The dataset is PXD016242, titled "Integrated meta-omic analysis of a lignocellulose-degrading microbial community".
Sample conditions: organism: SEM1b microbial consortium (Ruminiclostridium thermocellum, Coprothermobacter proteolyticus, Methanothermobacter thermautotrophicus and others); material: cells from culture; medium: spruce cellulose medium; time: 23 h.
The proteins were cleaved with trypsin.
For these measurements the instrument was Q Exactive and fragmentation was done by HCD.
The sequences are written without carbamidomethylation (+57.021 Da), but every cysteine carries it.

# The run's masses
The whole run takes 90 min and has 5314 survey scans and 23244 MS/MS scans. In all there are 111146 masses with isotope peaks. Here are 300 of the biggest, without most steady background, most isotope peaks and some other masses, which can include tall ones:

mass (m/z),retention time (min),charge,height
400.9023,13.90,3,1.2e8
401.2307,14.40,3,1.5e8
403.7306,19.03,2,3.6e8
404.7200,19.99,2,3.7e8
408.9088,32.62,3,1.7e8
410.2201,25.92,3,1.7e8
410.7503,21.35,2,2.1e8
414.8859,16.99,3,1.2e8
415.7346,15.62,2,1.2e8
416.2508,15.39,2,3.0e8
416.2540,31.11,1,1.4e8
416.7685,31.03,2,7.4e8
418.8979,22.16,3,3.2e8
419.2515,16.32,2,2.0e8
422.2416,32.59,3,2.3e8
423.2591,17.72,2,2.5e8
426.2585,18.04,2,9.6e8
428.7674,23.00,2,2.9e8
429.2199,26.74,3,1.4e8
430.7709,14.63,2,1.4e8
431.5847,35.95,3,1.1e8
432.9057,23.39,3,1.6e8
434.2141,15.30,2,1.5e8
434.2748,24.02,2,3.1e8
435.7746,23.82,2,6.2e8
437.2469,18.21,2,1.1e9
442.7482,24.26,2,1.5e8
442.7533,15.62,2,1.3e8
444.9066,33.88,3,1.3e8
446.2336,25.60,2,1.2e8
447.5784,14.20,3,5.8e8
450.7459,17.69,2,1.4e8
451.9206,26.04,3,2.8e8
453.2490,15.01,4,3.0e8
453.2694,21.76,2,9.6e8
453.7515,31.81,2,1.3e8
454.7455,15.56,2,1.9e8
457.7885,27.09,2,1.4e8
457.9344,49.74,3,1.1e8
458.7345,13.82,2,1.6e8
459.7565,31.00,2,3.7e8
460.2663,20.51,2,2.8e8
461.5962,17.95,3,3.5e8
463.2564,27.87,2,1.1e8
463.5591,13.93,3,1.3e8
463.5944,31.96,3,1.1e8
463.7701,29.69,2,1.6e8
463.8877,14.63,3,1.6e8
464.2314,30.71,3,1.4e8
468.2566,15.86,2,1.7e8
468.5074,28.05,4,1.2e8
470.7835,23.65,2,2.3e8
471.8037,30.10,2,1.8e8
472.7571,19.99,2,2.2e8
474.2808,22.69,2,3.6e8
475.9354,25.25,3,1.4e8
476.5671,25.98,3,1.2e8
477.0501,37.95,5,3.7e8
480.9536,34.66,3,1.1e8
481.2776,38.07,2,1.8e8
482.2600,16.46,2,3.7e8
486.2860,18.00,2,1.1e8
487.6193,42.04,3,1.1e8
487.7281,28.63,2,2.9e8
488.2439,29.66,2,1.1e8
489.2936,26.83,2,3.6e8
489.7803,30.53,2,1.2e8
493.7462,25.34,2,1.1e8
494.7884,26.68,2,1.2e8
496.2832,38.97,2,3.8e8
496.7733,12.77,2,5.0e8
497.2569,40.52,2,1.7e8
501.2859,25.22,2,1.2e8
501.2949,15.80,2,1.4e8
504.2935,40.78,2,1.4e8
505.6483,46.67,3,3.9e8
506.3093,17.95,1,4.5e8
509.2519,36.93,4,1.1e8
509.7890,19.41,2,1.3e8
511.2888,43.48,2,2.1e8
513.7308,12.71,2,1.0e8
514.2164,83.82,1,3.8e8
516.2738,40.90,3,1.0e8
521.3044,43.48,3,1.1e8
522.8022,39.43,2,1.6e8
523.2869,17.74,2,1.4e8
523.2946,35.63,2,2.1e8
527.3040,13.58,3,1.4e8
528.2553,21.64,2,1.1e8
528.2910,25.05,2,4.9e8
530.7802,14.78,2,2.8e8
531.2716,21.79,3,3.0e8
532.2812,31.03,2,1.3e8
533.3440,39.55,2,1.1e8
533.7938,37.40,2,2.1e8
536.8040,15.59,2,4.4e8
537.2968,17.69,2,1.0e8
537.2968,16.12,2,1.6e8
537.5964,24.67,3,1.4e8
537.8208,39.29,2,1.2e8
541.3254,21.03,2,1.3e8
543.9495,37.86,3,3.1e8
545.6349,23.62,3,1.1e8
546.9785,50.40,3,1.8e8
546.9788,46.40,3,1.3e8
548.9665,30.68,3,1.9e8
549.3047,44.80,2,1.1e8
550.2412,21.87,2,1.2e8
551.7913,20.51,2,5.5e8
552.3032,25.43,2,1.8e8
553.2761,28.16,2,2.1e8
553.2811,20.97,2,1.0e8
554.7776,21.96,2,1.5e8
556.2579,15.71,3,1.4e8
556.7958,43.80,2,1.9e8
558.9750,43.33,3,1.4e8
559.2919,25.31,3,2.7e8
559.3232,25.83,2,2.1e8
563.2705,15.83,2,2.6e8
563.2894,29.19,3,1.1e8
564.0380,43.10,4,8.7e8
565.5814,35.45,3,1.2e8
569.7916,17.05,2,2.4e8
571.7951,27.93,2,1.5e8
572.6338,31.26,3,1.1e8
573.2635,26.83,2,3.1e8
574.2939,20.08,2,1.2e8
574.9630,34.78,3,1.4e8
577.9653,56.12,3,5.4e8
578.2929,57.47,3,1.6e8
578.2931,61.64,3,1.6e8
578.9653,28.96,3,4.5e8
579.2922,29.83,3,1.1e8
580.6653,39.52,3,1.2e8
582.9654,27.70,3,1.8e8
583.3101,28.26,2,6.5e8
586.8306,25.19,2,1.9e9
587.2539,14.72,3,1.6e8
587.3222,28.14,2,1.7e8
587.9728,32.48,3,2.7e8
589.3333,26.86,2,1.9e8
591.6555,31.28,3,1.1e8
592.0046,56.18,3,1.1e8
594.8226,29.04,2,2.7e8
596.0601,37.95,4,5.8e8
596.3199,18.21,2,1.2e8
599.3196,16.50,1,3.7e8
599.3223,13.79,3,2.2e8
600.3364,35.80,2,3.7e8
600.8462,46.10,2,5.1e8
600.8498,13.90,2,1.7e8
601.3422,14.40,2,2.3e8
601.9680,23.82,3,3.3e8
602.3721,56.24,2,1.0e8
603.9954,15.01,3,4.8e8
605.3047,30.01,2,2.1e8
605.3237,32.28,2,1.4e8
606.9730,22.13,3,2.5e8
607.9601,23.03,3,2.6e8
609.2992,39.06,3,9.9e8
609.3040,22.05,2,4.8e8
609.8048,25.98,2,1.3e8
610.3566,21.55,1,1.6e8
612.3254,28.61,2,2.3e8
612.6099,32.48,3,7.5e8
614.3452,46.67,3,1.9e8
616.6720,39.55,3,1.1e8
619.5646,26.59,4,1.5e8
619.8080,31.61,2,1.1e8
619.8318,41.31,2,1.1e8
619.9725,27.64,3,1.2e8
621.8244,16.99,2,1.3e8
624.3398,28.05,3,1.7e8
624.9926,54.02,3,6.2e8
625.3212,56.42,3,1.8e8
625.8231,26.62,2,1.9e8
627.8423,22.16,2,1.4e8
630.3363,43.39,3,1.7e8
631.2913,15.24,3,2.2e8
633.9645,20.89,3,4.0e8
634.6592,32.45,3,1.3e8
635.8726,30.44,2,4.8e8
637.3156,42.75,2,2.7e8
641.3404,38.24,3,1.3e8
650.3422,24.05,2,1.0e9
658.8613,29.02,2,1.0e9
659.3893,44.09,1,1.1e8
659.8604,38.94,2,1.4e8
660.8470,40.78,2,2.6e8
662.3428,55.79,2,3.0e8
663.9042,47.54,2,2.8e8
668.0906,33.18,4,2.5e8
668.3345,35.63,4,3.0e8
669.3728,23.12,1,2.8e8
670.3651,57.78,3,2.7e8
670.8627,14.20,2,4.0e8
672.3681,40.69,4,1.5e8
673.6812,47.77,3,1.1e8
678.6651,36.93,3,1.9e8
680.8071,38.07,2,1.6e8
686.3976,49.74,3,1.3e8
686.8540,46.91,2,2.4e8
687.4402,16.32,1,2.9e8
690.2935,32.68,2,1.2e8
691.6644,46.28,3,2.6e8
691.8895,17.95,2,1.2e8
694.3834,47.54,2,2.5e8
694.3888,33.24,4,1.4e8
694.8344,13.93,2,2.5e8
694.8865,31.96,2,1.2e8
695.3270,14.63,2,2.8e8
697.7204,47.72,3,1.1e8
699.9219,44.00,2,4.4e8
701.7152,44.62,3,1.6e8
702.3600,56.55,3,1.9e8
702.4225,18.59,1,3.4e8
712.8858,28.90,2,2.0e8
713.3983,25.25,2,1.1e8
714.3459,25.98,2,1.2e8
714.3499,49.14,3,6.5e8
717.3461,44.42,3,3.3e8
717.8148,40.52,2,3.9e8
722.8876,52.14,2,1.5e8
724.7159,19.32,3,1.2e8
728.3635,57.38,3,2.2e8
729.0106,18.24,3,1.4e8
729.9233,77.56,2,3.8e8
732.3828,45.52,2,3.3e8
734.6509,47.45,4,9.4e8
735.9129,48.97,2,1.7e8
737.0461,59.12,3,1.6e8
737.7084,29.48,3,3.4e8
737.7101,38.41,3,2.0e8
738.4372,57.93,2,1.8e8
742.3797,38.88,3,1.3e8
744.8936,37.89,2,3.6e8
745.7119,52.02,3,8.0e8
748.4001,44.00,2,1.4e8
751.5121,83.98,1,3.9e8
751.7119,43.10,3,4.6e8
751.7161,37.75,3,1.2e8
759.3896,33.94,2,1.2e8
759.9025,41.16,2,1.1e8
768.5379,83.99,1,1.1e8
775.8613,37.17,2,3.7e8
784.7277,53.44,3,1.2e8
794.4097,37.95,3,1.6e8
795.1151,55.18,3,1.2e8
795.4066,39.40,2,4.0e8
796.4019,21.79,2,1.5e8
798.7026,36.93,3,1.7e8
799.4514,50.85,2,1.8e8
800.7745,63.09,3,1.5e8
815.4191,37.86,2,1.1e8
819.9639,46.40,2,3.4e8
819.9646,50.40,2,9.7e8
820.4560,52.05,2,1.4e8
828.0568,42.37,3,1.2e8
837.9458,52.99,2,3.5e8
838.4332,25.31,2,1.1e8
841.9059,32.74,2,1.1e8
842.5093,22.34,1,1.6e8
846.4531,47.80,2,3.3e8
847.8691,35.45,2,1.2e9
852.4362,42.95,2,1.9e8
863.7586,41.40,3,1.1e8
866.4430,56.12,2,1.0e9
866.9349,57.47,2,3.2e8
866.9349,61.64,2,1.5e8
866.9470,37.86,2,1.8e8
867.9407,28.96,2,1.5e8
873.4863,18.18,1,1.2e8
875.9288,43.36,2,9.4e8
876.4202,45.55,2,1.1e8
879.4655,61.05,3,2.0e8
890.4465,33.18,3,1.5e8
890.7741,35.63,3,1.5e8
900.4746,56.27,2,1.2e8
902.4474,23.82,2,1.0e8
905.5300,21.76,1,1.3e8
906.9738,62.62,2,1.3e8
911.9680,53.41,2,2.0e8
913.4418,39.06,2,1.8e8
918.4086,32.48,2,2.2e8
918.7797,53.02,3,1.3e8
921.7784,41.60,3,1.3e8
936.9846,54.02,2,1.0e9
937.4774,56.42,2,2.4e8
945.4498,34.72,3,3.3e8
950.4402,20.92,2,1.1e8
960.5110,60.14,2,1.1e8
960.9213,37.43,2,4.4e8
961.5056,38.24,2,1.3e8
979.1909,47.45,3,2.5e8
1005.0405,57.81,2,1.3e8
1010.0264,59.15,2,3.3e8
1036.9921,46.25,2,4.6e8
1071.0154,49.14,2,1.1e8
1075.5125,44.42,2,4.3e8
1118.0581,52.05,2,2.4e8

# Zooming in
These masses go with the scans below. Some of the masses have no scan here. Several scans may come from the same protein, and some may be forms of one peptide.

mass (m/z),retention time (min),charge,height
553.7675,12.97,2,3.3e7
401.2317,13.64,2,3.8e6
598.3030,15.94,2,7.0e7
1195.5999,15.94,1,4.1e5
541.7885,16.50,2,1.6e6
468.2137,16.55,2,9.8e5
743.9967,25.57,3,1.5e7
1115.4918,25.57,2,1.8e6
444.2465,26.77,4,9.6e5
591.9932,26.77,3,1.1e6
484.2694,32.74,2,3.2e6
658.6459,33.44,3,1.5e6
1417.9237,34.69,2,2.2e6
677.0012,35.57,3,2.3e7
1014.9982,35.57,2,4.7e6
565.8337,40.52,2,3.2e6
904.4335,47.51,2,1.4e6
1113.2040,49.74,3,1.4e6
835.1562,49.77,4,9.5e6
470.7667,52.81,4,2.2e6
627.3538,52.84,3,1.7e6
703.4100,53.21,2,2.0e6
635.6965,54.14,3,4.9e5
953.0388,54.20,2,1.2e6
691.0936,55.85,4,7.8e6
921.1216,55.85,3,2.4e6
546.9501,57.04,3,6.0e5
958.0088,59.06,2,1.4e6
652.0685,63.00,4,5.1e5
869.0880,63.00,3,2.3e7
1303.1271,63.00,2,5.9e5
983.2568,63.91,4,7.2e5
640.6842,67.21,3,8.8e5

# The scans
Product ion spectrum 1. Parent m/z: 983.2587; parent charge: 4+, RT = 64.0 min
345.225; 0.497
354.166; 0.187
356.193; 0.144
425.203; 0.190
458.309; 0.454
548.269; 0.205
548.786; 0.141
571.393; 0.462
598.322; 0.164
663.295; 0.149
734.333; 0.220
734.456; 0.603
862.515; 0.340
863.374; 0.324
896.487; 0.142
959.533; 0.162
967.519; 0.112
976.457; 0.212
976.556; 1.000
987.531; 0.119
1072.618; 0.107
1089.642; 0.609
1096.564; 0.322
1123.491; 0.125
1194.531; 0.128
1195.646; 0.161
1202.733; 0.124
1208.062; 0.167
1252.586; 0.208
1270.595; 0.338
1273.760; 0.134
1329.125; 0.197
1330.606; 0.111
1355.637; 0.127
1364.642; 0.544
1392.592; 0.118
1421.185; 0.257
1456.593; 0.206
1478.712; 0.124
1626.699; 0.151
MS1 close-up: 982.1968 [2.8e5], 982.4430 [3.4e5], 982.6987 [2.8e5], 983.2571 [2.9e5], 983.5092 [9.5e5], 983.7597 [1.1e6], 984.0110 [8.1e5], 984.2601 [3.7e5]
Peptide matches:
1. ELEAYVLEHGEPEITSGRQEM(ox)LEAILNQYILGVR(me)	very low
Source protein: Xylose isomerase (xylA2, L7VN56, Thermoclostridium stercorarium), if the peptide is right
Fragment annotation:
345.225: y3
354.166: b3-18
356.193: LNQ internal
425.203: b4-18
458.309: y4
571.393: y5
734.456: y6
862.515: y7
896.487: y15^2
959.533: y8-17
976.556: y8
1072.618: y9-17
1089.642: y9
1202.733: y10
1208.062: b21^2
1252.586: b11-18
1270.595: b11
1273.760: y11
1329.125: b23^2
1355.637: b24-18^2
1364.642: b24^2
1421.185: b25^2

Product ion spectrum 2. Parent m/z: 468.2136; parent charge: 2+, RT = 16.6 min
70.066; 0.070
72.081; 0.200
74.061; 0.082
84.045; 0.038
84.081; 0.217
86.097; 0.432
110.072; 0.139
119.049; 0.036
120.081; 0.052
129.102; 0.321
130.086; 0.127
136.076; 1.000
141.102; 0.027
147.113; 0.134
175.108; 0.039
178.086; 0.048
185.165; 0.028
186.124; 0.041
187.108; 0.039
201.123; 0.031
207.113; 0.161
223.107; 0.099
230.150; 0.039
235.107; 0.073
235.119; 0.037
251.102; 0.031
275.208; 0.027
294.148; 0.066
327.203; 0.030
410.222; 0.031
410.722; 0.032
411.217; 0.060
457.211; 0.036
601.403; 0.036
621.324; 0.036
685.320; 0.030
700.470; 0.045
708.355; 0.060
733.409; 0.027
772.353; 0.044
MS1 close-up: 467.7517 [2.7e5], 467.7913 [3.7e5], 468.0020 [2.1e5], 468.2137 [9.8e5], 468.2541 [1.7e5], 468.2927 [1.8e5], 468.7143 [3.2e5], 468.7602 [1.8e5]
Peptide matches:
1. YSDLYM(ox)K	very high
Source protein: Glycogen synthase (glgA, A3DEY7, Acetivibrio thermocellus)
Fragment annotation:
84.081: K-17 immonium
86.097: L/I immonium
129.102: y1-18
130.086: y1-17
136.076: Y immonium
147.113: y1
223.107: a2
230.150: y2-64
251.102: b2
294.148: y2
457.211: y3
621.324: y5-64
685.320: y5
708.355: y6-64
772.353: y6

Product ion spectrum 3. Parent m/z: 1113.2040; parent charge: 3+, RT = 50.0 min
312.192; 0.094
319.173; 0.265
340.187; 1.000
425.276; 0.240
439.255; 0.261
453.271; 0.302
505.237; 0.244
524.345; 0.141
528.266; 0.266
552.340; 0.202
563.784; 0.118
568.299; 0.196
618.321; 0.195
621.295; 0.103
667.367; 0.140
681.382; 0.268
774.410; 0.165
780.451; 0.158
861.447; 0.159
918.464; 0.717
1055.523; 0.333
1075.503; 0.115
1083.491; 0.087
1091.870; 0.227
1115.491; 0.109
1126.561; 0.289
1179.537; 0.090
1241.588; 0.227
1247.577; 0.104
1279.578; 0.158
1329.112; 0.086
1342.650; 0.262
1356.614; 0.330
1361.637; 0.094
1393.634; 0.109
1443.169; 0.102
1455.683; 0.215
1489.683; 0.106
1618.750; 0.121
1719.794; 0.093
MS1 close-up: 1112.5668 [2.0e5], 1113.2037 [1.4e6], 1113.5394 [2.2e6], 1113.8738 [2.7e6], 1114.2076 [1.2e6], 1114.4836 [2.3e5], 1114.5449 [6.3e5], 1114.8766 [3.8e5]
Peptide matches:
1. LPEIVELAEKYEAMTYVDDAHGSGVLGESGR with an M+2 precursor	high
Source protein: 8-amino-7-ketopelargonate synthase (SAMN05660923_01919, A0A1H2ZYZ6, Tepidimicrobium xylanilyticum)
Fragment annotation:
312.192: a3
319.173: y3
340.187: b3
425.276: a4
439.255: PEIV internal
453.271: b4
505.237: y5
524.345: a5
528.266: y11^2
552.340: b5
563.784: y12^2
568.299: PEIVE internal
618.321: y6
621.295: y13^2
681.382: b6
774.410: y8
861.447: y9
918.464: y10
1055.523: y11
1126.561: y12
1241.588: y13
1356.614: y14
1455.683: y15
1618.750: y16
1719.794: y17

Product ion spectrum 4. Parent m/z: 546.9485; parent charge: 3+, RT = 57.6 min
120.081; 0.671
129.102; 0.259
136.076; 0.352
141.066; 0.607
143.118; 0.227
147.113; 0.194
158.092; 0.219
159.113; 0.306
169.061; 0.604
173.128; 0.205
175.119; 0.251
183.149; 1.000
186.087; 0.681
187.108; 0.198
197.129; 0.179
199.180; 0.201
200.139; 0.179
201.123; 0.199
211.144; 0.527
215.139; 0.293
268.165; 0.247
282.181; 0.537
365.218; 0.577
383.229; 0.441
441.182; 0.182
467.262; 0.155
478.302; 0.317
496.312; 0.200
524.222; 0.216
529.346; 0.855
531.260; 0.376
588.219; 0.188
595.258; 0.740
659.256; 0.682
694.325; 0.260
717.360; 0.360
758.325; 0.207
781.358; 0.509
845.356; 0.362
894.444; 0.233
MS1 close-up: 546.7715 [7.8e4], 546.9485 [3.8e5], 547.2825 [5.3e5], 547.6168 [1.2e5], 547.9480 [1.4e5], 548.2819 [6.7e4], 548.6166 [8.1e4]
Peptide matches:
1. ANPIATILSVAM(ox)MM(diox)K	low
2. ANPIATILSVAM(ox)M(diox)MK	low
3. ANPIATILSVAMM(diox)M(ox)K	very low
Source protein: 3-isopropylmalate dehydrogenase (leuB, A3DHI2, Acetivibrio thermocellus)
Fragment annotation for the first candidate:
129.102: y1-18
147.113: y1
158.092: a2
169.061: b2-17
186.087: b2
282.181: PIA internal
383.229: PIAT internal
441.182: y3
467.262: b5
496.312: PIATI internal
524.222: y4-64
588.219: y4
595.258: y5-64
659.256: y5
694.325: y6-64
758.325: y6
781.358: y7-64
845.356: y7
894.444: y8-64

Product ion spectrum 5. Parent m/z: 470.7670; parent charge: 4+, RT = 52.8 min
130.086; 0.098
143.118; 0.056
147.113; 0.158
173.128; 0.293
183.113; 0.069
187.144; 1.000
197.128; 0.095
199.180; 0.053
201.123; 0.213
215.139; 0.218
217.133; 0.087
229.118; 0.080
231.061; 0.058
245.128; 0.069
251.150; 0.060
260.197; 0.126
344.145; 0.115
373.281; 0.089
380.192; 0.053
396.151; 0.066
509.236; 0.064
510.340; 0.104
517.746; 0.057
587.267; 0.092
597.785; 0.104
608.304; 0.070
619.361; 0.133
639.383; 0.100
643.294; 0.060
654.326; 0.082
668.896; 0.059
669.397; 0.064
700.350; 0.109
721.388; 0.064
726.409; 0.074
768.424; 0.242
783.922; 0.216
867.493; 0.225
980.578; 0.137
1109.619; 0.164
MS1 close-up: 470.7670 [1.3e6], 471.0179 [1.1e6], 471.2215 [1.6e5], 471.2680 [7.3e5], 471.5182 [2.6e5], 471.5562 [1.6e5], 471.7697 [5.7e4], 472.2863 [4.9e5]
Peptide matches: no reliable match

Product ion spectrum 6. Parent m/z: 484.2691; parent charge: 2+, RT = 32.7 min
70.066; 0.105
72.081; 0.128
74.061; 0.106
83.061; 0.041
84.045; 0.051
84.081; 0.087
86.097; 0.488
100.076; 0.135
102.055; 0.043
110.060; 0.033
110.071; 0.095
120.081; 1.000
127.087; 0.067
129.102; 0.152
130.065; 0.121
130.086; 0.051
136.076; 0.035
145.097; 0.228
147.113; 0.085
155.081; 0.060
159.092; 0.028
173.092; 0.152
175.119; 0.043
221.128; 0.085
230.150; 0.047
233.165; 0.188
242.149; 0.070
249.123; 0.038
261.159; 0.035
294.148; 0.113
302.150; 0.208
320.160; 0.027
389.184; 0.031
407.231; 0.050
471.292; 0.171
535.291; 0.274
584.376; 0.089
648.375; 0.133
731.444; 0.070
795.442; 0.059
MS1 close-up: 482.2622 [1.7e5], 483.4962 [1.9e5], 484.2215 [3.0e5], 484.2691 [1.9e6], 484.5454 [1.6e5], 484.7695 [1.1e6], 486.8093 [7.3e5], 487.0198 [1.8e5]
Peptide matches:
1. ATFLGALM(ox)K	very high
Source protein: UDP-N-acetylmuramate--L-alanine ligase (murC, A0A1H2XPT8, Tepidimicrobium xylanilyticum)
Fragment annotation:
74.061: T immonium
84.081: K-17 immonium
86.097: L/I immonium
120.081: F immonium
129.102: y1-18
130.086: y1-17
145.097: a2
147.113: y1
155.081: b2-18
173.092: b2
221.128: TF-28 internal
230.150: y2-64
233.165: FL-28 internal
242.149: LGA internal
249.123: TF internal
261.159: FL internal
294.148: y2
302.150: b3-18
320.160: b3
389.184: GALM(ox) internal
407.231: y3
471.292: y5-64
535.291: y5
584.376: y6-64
648.375: y6
731.444: y7-64
795.442: y7

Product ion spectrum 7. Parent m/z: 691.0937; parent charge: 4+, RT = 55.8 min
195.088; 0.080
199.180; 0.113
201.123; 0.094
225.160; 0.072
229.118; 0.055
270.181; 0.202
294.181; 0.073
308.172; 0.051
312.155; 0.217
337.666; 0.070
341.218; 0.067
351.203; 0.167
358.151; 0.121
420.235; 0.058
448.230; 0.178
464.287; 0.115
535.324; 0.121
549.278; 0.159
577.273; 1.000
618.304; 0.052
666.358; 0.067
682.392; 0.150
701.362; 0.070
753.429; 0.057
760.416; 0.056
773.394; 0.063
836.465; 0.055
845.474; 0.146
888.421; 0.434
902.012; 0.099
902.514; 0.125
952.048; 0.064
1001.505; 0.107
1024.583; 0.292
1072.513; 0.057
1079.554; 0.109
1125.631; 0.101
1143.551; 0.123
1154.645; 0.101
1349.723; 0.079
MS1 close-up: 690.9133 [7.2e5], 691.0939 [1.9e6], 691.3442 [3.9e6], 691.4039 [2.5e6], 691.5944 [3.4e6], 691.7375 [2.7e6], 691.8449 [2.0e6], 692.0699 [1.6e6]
Peptide matches:
1. RGSFEPVDLFYGHIAGM(ox)DAFALGFK	very high
Source protein: Xylose isomerase (xylA2, L7VN56, Thermoclostridium stercorarium)
Fragment annotation:
195.088: GH internal
201.123: DL-28 internal
229.118: DL internal
294.181: y2
308.172: GHI internal
312.155: PVD internal
337.666: b6^2
351.203: y3
358.151: YGH internal
420.235: a4
448.230: b4
464.287: y4
535.324: y5
549.278: a5
577.273: b5
682.392: y6
753.429: y7
773.394: b7
888.421: b8
1001.505: b9
1072.513: y10
1079.554: y11-64
1143.551: y11
Likely interfering peptide: VAVLGIGISHTPLISYLYR, 3+, precursor 691.40. Ions: b3 270.181, y5 701.362, y8 1024.583, y9 1125.631, y11 1349.723

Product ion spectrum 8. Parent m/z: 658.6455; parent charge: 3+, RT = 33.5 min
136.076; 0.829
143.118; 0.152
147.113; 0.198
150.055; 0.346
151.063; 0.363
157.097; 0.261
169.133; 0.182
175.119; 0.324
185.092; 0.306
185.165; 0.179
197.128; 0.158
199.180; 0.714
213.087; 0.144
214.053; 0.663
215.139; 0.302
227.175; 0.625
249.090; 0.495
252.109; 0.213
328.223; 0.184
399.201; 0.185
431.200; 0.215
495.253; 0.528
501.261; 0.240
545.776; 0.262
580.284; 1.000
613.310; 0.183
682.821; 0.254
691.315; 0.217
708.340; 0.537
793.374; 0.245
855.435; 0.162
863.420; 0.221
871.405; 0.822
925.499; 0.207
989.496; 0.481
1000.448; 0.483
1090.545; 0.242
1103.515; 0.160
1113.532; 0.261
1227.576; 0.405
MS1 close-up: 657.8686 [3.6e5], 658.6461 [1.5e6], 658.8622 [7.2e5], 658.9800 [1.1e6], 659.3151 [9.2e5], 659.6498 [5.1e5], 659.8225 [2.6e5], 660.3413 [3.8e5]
Peptide matches:
1. TM(ox)FTIHNLEYQGNFSR	very high
Source protein: Glycogen synthase (glgA, A3DEY7, Acetivibrio thermocellus)
Fragment annotation:
136.076: Y immonium
175.119: y1
185.092: b2-64
197.128: TI-18 internal
215.139: TI internal
249.090: b2
252.109: HN internal
431.200: b7^2
580.284: y5
682.821: y11^2
691.315: y6-17
708.340: y6
863.420: y14^2
871.405: y7
1000.448: y8
1103.515: b9
1113.532: y9
1227.576: y10

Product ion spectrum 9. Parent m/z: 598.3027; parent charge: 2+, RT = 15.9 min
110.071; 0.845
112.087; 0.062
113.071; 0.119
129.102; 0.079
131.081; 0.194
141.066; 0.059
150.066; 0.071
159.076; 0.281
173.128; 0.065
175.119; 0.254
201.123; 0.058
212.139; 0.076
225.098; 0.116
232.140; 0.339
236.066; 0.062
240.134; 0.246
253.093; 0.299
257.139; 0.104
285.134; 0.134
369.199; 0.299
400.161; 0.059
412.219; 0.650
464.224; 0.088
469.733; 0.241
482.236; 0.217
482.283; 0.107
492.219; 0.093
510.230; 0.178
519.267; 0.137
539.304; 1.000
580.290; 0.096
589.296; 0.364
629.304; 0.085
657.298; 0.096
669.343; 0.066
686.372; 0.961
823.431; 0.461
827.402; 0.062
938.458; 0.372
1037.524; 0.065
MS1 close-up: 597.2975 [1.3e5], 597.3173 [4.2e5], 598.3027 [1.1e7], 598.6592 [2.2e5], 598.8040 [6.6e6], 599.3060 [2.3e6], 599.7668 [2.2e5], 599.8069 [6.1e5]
Peptide matches:
1. GTVDHFGLHGR	very high
Source protein: 8-amino-7-ketopelargonate synthase (SAMN05660923_01919, A0A1H2ZYZ6, Tepidimicrobium xylanilyticum)
Fragment annotation:
110.071: H immonium
112.087: R-17 immonium
131.081: a2
141.066: b2-18
159.076: b2
173.128: TV-28 internal
175.119: y1
201.123: TV internal
225.098: DH-28 internal
232.140: y2
240.134: b3-18
253.093: DH internal
257.139: HF-28 internal
285.134: HF internal
369.199: y3
400.161: DHF internal
412.219: y7^2
469.733: y8^2
482.236: a5
482.283: y4
492.219: b5-18
510.230: b5
519.267: y9^2
539.304: y5
589.296: prec-18^2
629.304: a6
657.298: b6
669.343: y6-17
686.372: y6
823.431: y7
827.402: b8
938.458: y8
1037.524: y9

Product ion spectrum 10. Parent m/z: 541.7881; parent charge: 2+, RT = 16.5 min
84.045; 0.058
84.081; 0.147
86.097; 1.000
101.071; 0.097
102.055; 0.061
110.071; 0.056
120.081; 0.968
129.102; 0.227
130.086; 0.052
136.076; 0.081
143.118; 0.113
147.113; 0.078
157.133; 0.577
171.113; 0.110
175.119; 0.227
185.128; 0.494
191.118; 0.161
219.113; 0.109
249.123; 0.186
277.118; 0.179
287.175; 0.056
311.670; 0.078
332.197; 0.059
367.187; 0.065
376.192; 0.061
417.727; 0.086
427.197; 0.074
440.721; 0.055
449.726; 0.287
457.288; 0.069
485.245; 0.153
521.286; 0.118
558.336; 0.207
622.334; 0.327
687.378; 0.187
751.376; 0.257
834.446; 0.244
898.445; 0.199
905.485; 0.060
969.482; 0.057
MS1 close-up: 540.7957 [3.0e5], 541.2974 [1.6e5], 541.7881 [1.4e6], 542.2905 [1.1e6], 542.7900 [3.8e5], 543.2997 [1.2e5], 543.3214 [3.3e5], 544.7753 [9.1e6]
Peptide matches:
1. LAFETAM(ox)KR	very high
Source protein: 3-isopropylmalate dehydrogenase (leuB, A3DHI2, Acetivibrio thermocellus)
Fragment annotation:
84.045: E-18 immonium
84.081: K-17 immonium
86.097: L/I immonium
102.055: E immonium
120.081: F immonium
157.133: a2
175.119: y1
185.128: b2
191.118: AF-28 internal
219.113: AF internal
249.123: FE-28 internal
277.118: FE internal
311.670: y5^2
332.197: b3
367.187: y6-18^2
376.192: y6^2
417.727: y7-64^2
440.721: y7-18^2
449.726: y7^2
457.288: y4-64
485.245: y8^2
521.286: y4
558.336: y5-64
622.334: y5
687.378: y6-64
751.376: y6
834.446: y7-64
898.445: y7
905.485: y8-64
969.482: y8

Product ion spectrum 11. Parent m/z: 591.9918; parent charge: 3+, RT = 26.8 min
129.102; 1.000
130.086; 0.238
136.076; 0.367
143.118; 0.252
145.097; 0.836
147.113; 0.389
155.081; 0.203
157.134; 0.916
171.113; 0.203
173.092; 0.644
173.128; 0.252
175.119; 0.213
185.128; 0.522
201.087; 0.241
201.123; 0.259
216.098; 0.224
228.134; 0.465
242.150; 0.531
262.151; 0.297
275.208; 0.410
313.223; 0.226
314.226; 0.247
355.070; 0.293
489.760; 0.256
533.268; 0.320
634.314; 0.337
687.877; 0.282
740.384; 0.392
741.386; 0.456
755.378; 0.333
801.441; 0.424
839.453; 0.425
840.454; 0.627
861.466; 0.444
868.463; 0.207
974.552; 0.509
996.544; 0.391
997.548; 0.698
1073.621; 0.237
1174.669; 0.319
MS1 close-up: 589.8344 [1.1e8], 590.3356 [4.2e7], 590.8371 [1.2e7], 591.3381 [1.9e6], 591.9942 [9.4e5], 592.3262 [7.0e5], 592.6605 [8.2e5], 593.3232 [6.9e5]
Peptide matches:
1. ATGGLAETVIDIDKDKK	very high
Source protein: Glycogen synthase (glgA, A3DEY7, Acetivibrio thermocellus)
Fragment annotation:
129.102: y1-18
130.086: y1-17
145.097: a2
147.113: y1
155.081: b2-18
173.092: b2
216.098: TGG internal
228.134: GGL internal
242.150: GLA internal
275.208: y2
687.877: y12^2
801.441: y15^2
861.466: y7
974.552: y8
1073.621: y9
1174.669: y10

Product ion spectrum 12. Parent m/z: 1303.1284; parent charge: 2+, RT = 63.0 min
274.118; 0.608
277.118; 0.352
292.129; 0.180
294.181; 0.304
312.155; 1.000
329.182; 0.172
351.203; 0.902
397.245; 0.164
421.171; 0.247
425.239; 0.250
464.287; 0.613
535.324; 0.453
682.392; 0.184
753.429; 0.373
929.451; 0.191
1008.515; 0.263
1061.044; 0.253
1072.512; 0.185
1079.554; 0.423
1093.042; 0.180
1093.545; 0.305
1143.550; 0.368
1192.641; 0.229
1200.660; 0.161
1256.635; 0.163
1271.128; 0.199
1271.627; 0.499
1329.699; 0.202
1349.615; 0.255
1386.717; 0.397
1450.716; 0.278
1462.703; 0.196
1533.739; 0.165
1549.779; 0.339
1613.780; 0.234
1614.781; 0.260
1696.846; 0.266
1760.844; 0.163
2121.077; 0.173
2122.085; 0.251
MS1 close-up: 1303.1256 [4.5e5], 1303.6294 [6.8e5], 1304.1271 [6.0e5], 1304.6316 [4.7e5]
Compared with scan 7, this peptide measures about 156.10 Da lighter. Shared peaks include that scan's y2, y3, y4, y5, y6, y7, y10 and y11. Moved by the same mass: that scan's b4 to 292.129 (b3 here), b5 to 421.171 (b4 here).
Peptide matches:
1. GSFEPVDLFYGHIAGM(ox)DAFALGFK	very high
Source protein: Xylose isomerase (xylA2, L7VN56, Thermoclostridium stercorarium)
Fragment annotation:
274.118: b3-18
277.118: FE internal
292.129: b3
294.181: y2
312.155: PVD internal
351.203: y3
421.171: b4
425.239: PVDL internal
464.287: y4
535.324: y5
682.392: y6
753.429: y7
1008.515: y10-64
1061.044: y20-64^2
1072.512: y10
1079.554: y11-64
1093.042: y20^2
1093.545: y20^2+i
1143.550: y11
1192.641: y12-64
1256.635: y12
1271.128: prec-64^2
1271.627: prec-64^2+i
1329.699: y13-64
1349.615: b12
1386.717: y14-64
1450.716: y14
1462.703: b13
1533.739: b14
1549.779: y15-64
1613.780: y15
1614.781: y15+i
1696.846: y16-64
1760.844: y16
2121.077: y20-64
2122.085: y20-64+i

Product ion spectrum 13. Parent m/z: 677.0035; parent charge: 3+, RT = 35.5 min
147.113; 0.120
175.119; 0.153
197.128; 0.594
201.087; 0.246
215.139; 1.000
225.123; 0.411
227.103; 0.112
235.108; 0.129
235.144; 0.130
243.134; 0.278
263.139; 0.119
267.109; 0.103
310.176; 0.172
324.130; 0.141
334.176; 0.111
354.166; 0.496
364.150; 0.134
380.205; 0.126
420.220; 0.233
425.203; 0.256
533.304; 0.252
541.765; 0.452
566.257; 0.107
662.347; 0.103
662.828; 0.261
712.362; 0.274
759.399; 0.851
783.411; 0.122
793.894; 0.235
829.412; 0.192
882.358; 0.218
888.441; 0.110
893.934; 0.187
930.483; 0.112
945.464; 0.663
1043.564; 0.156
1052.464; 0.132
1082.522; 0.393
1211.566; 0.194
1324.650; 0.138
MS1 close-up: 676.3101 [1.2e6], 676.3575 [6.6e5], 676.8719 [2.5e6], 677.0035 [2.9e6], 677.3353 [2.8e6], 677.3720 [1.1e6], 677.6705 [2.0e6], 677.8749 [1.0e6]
Peptide matches:
1. ELEAYVLEHGEPEITSGR	very high
Source protein: Xylose isomerase (xylA2, L7VN56, Thermoclostridium stercorarium)
Fragment annotation:
175.119: y1
201.087: EA internal
215.139: a2
225.123: b2-18
227.103: EP internal
235.108: AY internal
235.144: YV-28 internal
243.134: b2
263.139: YV internal
267.109: EH internal
324.130: EHG internal
334.176: AYV internal
354.166: b3-18
364.150: EAY internal
380.205: y7^2
420.220: y4
425.203: b4-18
533.304: y5
541.765: y10^2
662.347: y6
662.828: y12^2
712.362: y13^2
759.399: y7
793.894: y14^2
829.412: y15^2
888.441: y8
893.934: y16^2
945.464: y9
1082.522: y10
1211.566: y11
1324.650: y12

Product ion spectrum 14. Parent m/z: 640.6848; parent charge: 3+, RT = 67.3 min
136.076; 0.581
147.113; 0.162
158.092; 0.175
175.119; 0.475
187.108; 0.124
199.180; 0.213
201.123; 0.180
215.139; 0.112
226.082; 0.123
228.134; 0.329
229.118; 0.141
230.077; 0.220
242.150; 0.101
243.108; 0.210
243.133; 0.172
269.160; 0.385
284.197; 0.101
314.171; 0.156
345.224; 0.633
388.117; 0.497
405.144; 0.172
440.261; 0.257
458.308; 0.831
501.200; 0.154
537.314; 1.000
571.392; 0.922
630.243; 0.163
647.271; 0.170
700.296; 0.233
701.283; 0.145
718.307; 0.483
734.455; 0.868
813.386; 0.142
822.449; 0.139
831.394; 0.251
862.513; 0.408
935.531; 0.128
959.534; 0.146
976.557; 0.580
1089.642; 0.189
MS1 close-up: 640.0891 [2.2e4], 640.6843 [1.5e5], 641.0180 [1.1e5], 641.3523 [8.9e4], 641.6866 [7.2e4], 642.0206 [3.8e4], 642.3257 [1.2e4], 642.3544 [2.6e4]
Peptide matches: unassigned

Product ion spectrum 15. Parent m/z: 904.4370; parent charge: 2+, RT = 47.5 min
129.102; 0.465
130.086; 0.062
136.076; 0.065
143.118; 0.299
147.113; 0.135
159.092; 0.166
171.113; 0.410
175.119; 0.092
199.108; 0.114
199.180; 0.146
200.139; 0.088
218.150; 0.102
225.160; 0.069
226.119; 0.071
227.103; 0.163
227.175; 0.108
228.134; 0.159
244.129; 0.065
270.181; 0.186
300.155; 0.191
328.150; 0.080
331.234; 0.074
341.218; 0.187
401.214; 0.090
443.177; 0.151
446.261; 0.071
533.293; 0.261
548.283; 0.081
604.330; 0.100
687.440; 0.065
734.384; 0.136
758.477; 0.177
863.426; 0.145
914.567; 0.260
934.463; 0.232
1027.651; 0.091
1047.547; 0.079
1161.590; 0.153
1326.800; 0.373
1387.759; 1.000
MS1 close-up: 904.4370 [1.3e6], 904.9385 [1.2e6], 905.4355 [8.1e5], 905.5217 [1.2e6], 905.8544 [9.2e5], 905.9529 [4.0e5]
Peptide matches: unknown

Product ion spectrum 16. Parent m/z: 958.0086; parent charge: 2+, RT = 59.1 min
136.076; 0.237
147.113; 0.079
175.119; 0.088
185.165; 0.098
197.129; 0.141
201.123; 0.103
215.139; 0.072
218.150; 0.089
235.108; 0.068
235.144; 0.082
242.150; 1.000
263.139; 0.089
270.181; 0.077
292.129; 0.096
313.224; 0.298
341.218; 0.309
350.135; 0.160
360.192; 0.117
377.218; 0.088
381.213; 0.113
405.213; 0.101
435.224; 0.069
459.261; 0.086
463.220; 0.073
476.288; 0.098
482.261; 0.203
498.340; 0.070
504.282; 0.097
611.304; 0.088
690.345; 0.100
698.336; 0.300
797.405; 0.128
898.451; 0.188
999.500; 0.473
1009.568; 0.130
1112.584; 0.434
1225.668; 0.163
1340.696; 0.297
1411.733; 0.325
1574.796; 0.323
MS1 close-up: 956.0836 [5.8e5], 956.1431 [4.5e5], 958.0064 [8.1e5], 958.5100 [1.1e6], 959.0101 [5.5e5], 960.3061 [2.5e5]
Peptide matches:
1. AGLVYADIITTVSETYAK	very high
Source protein: Glycogen synthase (glgA, A3DEY7, Acetivibrio thermocellus)
Fragment annotation:
136.076: Y immonium
147.113: y1
197.129: IT-18 internal
201.123: y2-17
215.139: IT internal
218.150: y2
235.108: YA internal
235.144: VY-28 internal
242.150: b3
263.139: VY internal
270.181: GLV internal
313.224: a4
341.218: b4
350.135: YAD internal
381.213: y3
463.220: YADI internal
476.288: a5
482.261: y4
504.282: b5
611.304: y5
690.345: b7
698.336: y6
797.405: y7
898.451: y8
999.500: y9
1112.584: y10
1225.668: y11
1340.696: y12
1411.733: y13
1574.796: y14

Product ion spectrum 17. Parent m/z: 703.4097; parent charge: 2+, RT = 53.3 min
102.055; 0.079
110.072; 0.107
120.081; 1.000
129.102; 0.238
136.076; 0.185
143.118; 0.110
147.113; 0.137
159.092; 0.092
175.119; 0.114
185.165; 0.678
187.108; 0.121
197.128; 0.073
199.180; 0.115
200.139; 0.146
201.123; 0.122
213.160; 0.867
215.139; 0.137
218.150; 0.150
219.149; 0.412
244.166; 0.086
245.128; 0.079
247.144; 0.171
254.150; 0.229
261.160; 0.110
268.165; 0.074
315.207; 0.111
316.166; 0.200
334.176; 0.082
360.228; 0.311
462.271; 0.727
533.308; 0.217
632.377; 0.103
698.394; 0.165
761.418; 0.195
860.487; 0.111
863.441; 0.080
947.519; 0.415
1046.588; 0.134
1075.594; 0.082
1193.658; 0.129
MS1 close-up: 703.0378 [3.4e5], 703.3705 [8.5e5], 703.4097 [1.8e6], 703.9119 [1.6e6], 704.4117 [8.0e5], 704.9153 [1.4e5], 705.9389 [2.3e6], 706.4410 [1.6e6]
Peptide matches:
1. VLFVSVEVAPFAK	very high
Source protein: Glycogen synthase (glgA, A3DEY7, Acetivibrio thermocellus)
Fragment annotation:
102.055: E immonium
120.081: F immonium
129.102: y1-18
147.113: y1
185.165: a2
187.108: VS internal
200.139: y2-18
201.123: y2-17
213.160: b2
218.150: y2
219.149: FV-28 internal
245.128: PF internal
247.144: FV internal
261.160: LF internal
268.165: VAP internal
316.166: APF internal
334.176: FVS internal
360.228: b3
462.271: y4
533.308: y5
632.377: y6
761.418: y7
860.487: y8
947.519: y9
1046.588: y10
1193.658: y11

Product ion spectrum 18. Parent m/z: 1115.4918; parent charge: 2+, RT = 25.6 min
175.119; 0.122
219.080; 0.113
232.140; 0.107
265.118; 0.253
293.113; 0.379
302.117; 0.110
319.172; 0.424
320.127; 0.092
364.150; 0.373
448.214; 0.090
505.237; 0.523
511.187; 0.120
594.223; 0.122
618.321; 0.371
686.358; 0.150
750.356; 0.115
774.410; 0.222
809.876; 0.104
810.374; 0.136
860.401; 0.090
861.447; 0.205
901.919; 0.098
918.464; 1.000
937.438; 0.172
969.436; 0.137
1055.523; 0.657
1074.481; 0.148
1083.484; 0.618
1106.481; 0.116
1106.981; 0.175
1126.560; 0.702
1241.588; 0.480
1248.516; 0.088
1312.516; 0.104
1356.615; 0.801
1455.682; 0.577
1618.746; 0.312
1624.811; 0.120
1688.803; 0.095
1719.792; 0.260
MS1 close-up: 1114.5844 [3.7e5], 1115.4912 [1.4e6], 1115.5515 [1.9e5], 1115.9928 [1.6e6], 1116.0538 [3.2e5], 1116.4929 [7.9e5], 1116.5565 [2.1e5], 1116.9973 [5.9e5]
Peptide matches:
1. YEAM(ox)TYVDDAHGSGVLGESGR	very high
Source protein: 8-amino-7-ketopelargonate synthase (SAMN05660923_01919, A0A1H2ZYZ6, Tepidimicrobium xylanilyticum)
Fragment annotation:
175.119: y1
219.080: AM(ox) internal
232.140: y2
265.118: a2
293.113: b2
302.117: AM(ox)T-18 internal
319.172: y3
320.127: AM(ox)T internal
364.150: b3
448.214: y4
505.237: y5
511.187: b4
594.223: b5-18
618.321: y6
774.410: y8
809.876: y16^2
810.374: y16^2+i
860.401: y17^2
861.447: y9
918.464: y10
937.438: y19-64^2
969.436: y19^2
1055.523: y11
1083.484: prec-64^2
1106.481: prec-18^2
1106.981: prec-17^2
1126.560: y12
1241.588: y13
1248.516: b11-64
1312.516: b11
1356.615: y14
1455.682: y15
1618.746: y16
1719.792: y17

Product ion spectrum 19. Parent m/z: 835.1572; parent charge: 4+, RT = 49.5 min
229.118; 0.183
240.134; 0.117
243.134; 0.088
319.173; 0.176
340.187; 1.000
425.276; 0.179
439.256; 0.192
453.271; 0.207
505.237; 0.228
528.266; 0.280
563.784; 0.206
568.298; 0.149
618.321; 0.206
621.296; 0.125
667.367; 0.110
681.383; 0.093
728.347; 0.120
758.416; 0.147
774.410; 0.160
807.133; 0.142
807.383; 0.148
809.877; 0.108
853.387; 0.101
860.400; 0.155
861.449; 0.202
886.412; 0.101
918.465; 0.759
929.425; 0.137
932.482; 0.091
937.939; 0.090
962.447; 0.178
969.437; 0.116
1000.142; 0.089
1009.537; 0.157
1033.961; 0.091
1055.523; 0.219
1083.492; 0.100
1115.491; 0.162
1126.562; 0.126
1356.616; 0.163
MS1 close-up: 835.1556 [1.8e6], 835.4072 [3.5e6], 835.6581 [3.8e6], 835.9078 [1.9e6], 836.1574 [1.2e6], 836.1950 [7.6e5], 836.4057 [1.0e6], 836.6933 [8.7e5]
Peptide matches:
1. LPEIVELAEKYEAMTYVDDAHGSGVLGESGR with an M+2 precursor	very high
Source protein: 8-amino-7-ketopelargonate synthase (SAMN05660923_01919, A0A1H2ZYZ6, Tepidimicrobium xylanilyticum)
Fragment annotation:
229.118: VE internal
243.134: EI internal
319.173: y3
340.187: b3
425.276: a4
439.256: PEIV internal
453.271: b4
505.237: y5
528.266: y11^2
563.784: y12^2
568.298: PEIVE internal
618.321: y6
621.296: y13^2
681.383: b6
728.347: y15^2
774.410: y8
809.877: y16^2
860.400: y17^2
861.449: y9
918.465: y10
1055.523: y11
1126.562: y12
1356.616: y14

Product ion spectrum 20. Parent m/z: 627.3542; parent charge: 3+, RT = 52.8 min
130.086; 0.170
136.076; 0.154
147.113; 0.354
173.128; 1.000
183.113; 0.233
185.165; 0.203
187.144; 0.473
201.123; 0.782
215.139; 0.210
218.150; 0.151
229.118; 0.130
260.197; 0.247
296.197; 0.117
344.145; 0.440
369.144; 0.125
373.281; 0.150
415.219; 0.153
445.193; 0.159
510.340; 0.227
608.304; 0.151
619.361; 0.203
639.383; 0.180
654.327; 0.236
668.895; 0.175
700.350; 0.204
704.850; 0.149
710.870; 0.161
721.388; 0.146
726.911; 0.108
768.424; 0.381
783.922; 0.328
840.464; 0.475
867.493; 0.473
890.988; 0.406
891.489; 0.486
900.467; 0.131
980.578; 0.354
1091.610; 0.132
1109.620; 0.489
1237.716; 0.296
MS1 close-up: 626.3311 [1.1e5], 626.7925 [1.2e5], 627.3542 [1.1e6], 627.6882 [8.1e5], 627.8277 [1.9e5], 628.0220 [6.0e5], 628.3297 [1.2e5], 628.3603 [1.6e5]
Peptide matches: no reliable match

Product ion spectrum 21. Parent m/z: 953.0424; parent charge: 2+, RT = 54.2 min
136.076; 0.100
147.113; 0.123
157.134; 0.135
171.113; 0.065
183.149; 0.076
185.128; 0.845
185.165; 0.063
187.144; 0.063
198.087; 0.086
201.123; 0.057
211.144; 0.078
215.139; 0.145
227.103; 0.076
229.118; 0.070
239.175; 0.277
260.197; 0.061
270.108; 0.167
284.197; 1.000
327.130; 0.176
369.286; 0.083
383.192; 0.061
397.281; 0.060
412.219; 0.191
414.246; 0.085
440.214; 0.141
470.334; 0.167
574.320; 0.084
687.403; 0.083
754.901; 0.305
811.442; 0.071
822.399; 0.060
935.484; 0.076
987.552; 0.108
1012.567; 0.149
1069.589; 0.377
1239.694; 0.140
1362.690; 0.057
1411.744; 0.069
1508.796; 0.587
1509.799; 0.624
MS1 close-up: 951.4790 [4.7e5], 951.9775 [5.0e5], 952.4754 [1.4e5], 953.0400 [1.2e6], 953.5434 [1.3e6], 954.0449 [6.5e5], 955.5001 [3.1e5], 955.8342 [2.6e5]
Peptide matches:
1. IAVLPGDGIGPEVIEQAVK	very high
Source protein: 3-isopropylmalate dehydrogenase (leuB, A3DHI2, Acetivibrio thermocellus)
Fragment annotation:
147.113: y1
157.134: a2
171.113: AV internal
183.149: LP-28 internal
185.128: b2
201.123: EV-28 internal
211.144: LP internal
227.103: PE internal
229.118: EV internal
270.108: PGD internal
284.197: b3
327.130: PGDG internal
369.286: a4
383.192: LPGD internal
397.281: b4
440.214: PGDGI internal
574.320: y5
687.403: y6
754.901: y15^2
811.442: y16^2
1012.567: y9
1069.589: y10
1239.694: y12
1411.744: y14
1508.796: y15
1509.799: y15+i

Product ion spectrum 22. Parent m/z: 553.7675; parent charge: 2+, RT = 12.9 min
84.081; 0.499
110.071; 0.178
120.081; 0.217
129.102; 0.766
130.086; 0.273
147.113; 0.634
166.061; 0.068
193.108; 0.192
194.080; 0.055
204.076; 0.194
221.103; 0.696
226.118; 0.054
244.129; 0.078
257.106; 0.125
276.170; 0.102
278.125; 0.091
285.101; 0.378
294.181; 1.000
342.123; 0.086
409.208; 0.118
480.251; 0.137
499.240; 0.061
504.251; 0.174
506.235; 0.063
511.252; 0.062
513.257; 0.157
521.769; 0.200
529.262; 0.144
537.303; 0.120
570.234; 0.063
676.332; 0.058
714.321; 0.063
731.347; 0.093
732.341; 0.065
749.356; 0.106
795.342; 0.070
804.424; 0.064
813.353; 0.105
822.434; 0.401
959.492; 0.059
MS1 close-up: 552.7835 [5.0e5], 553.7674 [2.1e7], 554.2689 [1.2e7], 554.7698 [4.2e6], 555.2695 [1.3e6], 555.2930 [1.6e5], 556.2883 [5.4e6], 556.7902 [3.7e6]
Peptide matches:
1. M(ox)HGLDKDFK	very high
Source protein: Xylose isomerase (xylA2, L7VN56, Thermoclostridium stercorarium)
Fragment annotation:
84.081: K-17 immonium
110.071: H immonium
120.081: F immonium
129.102: y1-18
130.086: y1-17
147.113: y1
221.103: b2-64
244.129: DK internal
257.106: a2
276.170: y2-18
278.125: b3-64
285.101: b2
294.181: y2
342.123: b3
409.208: y3
480.251: y8^2
506.235: b5-64
521.769: prec-64^2
537.303: y4
570.234: b5
749.356: b7-64
795.342: b7-18
804.424: y7-18
813.353: b7
822.434: y7
959.492: y8

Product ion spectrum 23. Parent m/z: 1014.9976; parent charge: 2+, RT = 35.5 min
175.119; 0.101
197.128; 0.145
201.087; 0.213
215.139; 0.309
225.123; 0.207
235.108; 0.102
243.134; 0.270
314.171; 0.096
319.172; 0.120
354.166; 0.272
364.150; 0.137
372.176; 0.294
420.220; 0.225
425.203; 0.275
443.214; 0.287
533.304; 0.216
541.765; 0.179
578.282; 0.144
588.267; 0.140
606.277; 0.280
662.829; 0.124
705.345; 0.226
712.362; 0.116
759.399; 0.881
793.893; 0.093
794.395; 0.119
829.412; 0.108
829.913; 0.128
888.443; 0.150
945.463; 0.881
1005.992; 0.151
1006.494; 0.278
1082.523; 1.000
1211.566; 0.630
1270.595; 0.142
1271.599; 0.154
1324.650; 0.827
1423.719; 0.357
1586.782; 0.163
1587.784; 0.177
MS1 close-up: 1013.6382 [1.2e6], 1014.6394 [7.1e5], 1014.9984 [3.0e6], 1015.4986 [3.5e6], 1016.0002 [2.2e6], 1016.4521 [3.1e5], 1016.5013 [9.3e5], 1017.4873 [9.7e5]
Same neutral mass as scan 13, at another charge and at about the same time. Shared peaks include scan 13's y10, y10^2, y11, y12, y12^2, y13^2, y14^2 and y15^2.
Peptide matches:
1. ELEAYVLEHGEPEITSGR	very high
Source protein: Xylose isomerase (xylA2, L7VN56, Thermoclostridium stercorarium)
Fragment annotation:
175.119: y1
201.087: EA internal
215.139: a2
225.123: b2-18
235.108: AY internal
243.134: b2
314.171: LEA internal
319.172: y3
354.166: b3-18
364.150: EAY internal
372.176: b3
420.220: y4
425.203: b4-18
443.214: b4
533.304: y5
541.765: y10^2
578.282: a5
588.267: b5-18
606.277: b5
662.829: y12^2
705.345: b6
712.362: y13^2
759.399: y7
793.893: y14^2
794.395: y14^2+i
829.412: y15^2
829.913: y15^2+i
888.443: y8
945.463: y9
1005.992: prec-18^2
1006.494: prec-18^2+i
1082.523: y10
1211.566: y11
1270.595: b11
1271.599: b11+i
1324.650: y12
1423.719: y13
1586.782: y14
1587.784: y14+i

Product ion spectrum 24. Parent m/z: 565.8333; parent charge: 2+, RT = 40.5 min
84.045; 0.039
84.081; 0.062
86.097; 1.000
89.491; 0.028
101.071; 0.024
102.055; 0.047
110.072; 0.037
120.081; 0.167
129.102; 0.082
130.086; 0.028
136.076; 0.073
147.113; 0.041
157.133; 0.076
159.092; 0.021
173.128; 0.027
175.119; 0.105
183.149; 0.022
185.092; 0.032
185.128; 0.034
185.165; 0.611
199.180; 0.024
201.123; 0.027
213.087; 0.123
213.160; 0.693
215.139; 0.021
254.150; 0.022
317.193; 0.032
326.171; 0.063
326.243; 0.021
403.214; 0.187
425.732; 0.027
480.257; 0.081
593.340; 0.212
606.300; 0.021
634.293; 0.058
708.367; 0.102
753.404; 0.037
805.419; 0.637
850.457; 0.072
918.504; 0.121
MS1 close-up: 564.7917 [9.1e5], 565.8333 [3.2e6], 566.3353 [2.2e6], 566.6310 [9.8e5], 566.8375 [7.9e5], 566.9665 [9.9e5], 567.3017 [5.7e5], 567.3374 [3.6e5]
Peptide matches:
1. VIIPDIYAAR	very high
Source protein: UDP-N-acetylmuramate--L-alanine ligase (murC, A0A1H2XPT8, Tepidimicrobium xylanilyticum)
Fragment annotation:
86.097: L/I immonium
136.076: Y immonium
175.119: y1
185.092: PD-28 internal
185.165: a2
213.087: PD internal
213.160: b2
317.193: y3
326.171: IPD internal
326.243: b3
403.214: y7^2
480.257: y4
593.340: y5
708.367: y6
805.419: y7
918.504: y8

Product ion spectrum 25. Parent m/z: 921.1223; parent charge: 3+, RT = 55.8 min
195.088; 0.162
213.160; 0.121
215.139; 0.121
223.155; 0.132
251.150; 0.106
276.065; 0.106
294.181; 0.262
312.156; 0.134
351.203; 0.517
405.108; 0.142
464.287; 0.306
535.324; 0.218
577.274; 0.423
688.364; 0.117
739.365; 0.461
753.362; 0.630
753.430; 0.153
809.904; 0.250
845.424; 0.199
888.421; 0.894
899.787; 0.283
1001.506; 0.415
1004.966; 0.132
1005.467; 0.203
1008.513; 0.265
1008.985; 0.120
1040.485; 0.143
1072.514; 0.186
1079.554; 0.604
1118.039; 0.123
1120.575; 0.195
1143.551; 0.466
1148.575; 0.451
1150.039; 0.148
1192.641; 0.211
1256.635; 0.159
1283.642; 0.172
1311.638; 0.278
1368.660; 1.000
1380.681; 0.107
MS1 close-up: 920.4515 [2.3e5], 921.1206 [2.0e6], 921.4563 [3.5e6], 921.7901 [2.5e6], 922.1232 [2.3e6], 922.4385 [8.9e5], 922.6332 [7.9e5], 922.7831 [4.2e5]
The same neutral mass as scan 7, at another charge and at about the same time. The peaks in common include that scan's b9, y2, y3, y4, y5, y7, y10 and y11.
Peptide matches:
1. RGSFEPVDLFYGHIAGM(ox)DAFALGFK	very high
Source protein: Xylose isomerase (xylA2, L7VN56, Thermoclostridium stercorarium)
Fragment annotation:
195.088: GH internal
223.155: HI-28 internal
251.150: HI internal
294.181: y2
312.156: PVD internal
351.203: y3
464.287: y4
535.324: y5
577.274: b5
753.362: b13^2
753.430: y7
809.904: b14^2
845.424: b15^2
888.421: b8
899.787: prec-64^3
1001.506: b9
1004.966: b18^2
1005.467: b18^2+i
1008.513: y10-64
1040.485: b19^2
1072.514: y10
1079.554: y11-64
1120.575: a10
1143.551: y11
1148.575: b10
1192.641: y12-64
1256.635: y12
1283.642: a11
1311.638: b11
1368.660: b12

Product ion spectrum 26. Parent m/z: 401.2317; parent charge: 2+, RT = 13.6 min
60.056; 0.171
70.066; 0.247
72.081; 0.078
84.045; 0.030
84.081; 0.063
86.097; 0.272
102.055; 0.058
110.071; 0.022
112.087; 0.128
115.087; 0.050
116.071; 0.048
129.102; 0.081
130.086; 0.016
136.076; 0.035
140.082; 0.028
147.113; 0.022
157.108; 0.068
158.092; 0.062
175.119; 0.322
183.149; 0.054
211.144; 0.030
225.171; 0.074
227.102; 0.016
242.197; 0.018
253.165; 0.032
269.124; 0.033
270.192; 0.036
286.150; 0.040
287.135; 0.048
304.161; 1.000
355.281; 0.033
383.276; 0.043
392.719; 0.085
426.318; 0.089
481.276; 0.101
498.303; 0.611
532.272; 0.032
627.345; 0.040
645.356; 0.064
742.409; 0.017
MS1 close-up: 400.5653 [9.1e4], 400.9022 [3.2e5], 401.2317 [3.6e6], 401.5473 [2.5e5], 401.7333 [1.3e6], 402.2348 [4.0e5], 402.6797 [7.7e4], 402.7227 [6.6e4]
Peptide matches: unassigned

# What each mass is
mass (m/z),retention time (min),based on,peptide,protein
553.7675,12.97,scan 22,M(ox)HGLDKDFK,xylA2
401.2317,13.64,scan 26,not assigned,-
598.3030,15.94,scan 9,GTVDHFGLHGR,8-amino-7-ketopelargonate synthase (A0A1H2ZYZ6)
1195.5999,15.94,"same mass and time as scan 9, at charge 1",GTVDHFGLHGR,8-amino-7-ketopelargonate synthase (A0A1H2ZYZ6)
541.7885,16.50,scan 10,LAFETAM(ox)KR,leuB
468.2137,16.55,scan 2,YSDLYM(ox)K,glgA
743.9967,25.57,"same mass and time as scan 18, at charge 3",YEAM(ox)TYVDDAHGSGVLGESGR,8-amino-7-ketopelargonate synthase (A0A1H2ZYZ6)
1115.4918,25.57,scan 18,YEAM(ox)TYVDDAHGSGVLGESGR,8-amino-7-ketopelargonate synthase (A0A1H2ZYZ6)
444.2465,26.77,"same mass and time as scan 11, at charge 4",ATGGLAETVIDIDKDKK,glgA
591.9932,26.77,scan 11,ATGGLAETVIDIDKDKK,glgA
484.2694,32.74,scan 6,ATFLGALM(ox)K,murC
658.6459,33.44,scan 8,TM(ox)FTIHNLEYQGNFSR,glgA
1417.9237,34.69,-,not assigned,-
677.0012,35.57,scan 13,ELEAYVLEHGEPEITSGR,xylA2
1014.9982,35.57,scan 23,ELEAYVLEHGEPEITSGR,xylA2
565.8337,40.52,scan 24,VIIPDIYAAR,murC
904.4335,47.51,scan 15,not assigned,-
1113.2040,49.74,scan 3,LPEIVELAEKYEAMTYVDDAHGSGVLGESGR with an M+2 precursor,8-amino-7-ketopelargonate synthase (A0A1H2ZYZ6)
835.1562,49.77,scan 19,LPEIVELAEKYEAMTYVDDAHGSGVLGESGR with an M+2 precursor,8-amino-7-ketopelargonate synthase (A0A1H2ZYZ6)
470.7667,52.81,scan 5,not assigned,-
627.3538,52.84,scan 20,not assigned,-
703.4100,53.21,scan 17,VLFVSVEVAPFAK,glgA
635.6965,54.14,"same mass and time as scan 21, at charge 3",IAVLPGDGIGPEVIEQAVK,leuB
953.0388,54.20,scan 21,IAVLPGDGIGPEVIEQAVK,leuB
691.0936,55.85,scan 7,RGSFEPVDLFYGHIAGM(ox)DAFALGFK,xylA2
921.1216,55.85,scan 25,RGSFEPVDLFYGHIAGM(ox)DAFALGFK,xylA2
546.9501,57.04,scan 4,ANPIATILSVAM(ox)MM(diox)K (site uncertain),leuB
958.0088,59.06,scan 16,AGLVYADIITTVSETYAK,glgA
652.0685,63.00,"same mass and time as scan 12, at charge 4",GSFEPVDLFYGHIAGM(ox)DAFALGFK,xylA2
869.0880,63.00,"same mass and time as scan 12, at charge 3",GSFEPVDLFYGHIAGM(ox)DAFALGFK,xylA2
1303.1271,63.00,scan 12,GSFEPVDLFYGHIAGM(ox)DAFALGFK,xylA2
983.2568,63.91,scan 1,ELEAYVLEHGEPEITSGRQEM(ox)LEAILNQYILGVR(me) (only a guess),"xylA2, if the peptide is right"
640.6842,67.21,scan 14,not assigned,-

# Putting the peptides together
- Scans 2, 8, 11, 16 and 17: 5 peptides of Glycogen synthase (glgA, A3DEY7, Acetivibrio thermocellus). These scans cover residues 9-21, 168-183, 212-229, 406-422 and 476-482 of its 488 residues.
- Scans 3, 9, 18 and 19: 3 peptides of 8-amino-7-ketopelargonate synthase (SAMN05660923_01919, A0A1H2ZYZ6, Tepidimicrobium xylanilyticum). These scans cover residues 192-233 of its 396 residues.
- Scans 4, 10 and 21: 3 peptides of 3-isopropylmalate dehydrogenase (leuB, A3DHI2, Acetivibrio thermocellus). These scans cover residues 6-24, 176-184 and 294-308 of its 362 residues.
- Scans 6 and 24: 2 peptides of UDP-N-acetylmuramate--L-alanine ligase (murC, A0A1H2XPT8, Tepidimicrobium xylanilyticum). These scans cover residues 101-109 and 387-396 of its 466 residues.
- Scans 7, 12, 13, 22, 23 and 25: 4 peptides of Xylose isomerase (xylA2, L7VN56, Thermoclostridium stercorarium). These scans cover residues 257-265, 345-369 and 408-425 of its 441 residues. Scan 1 may belong here too.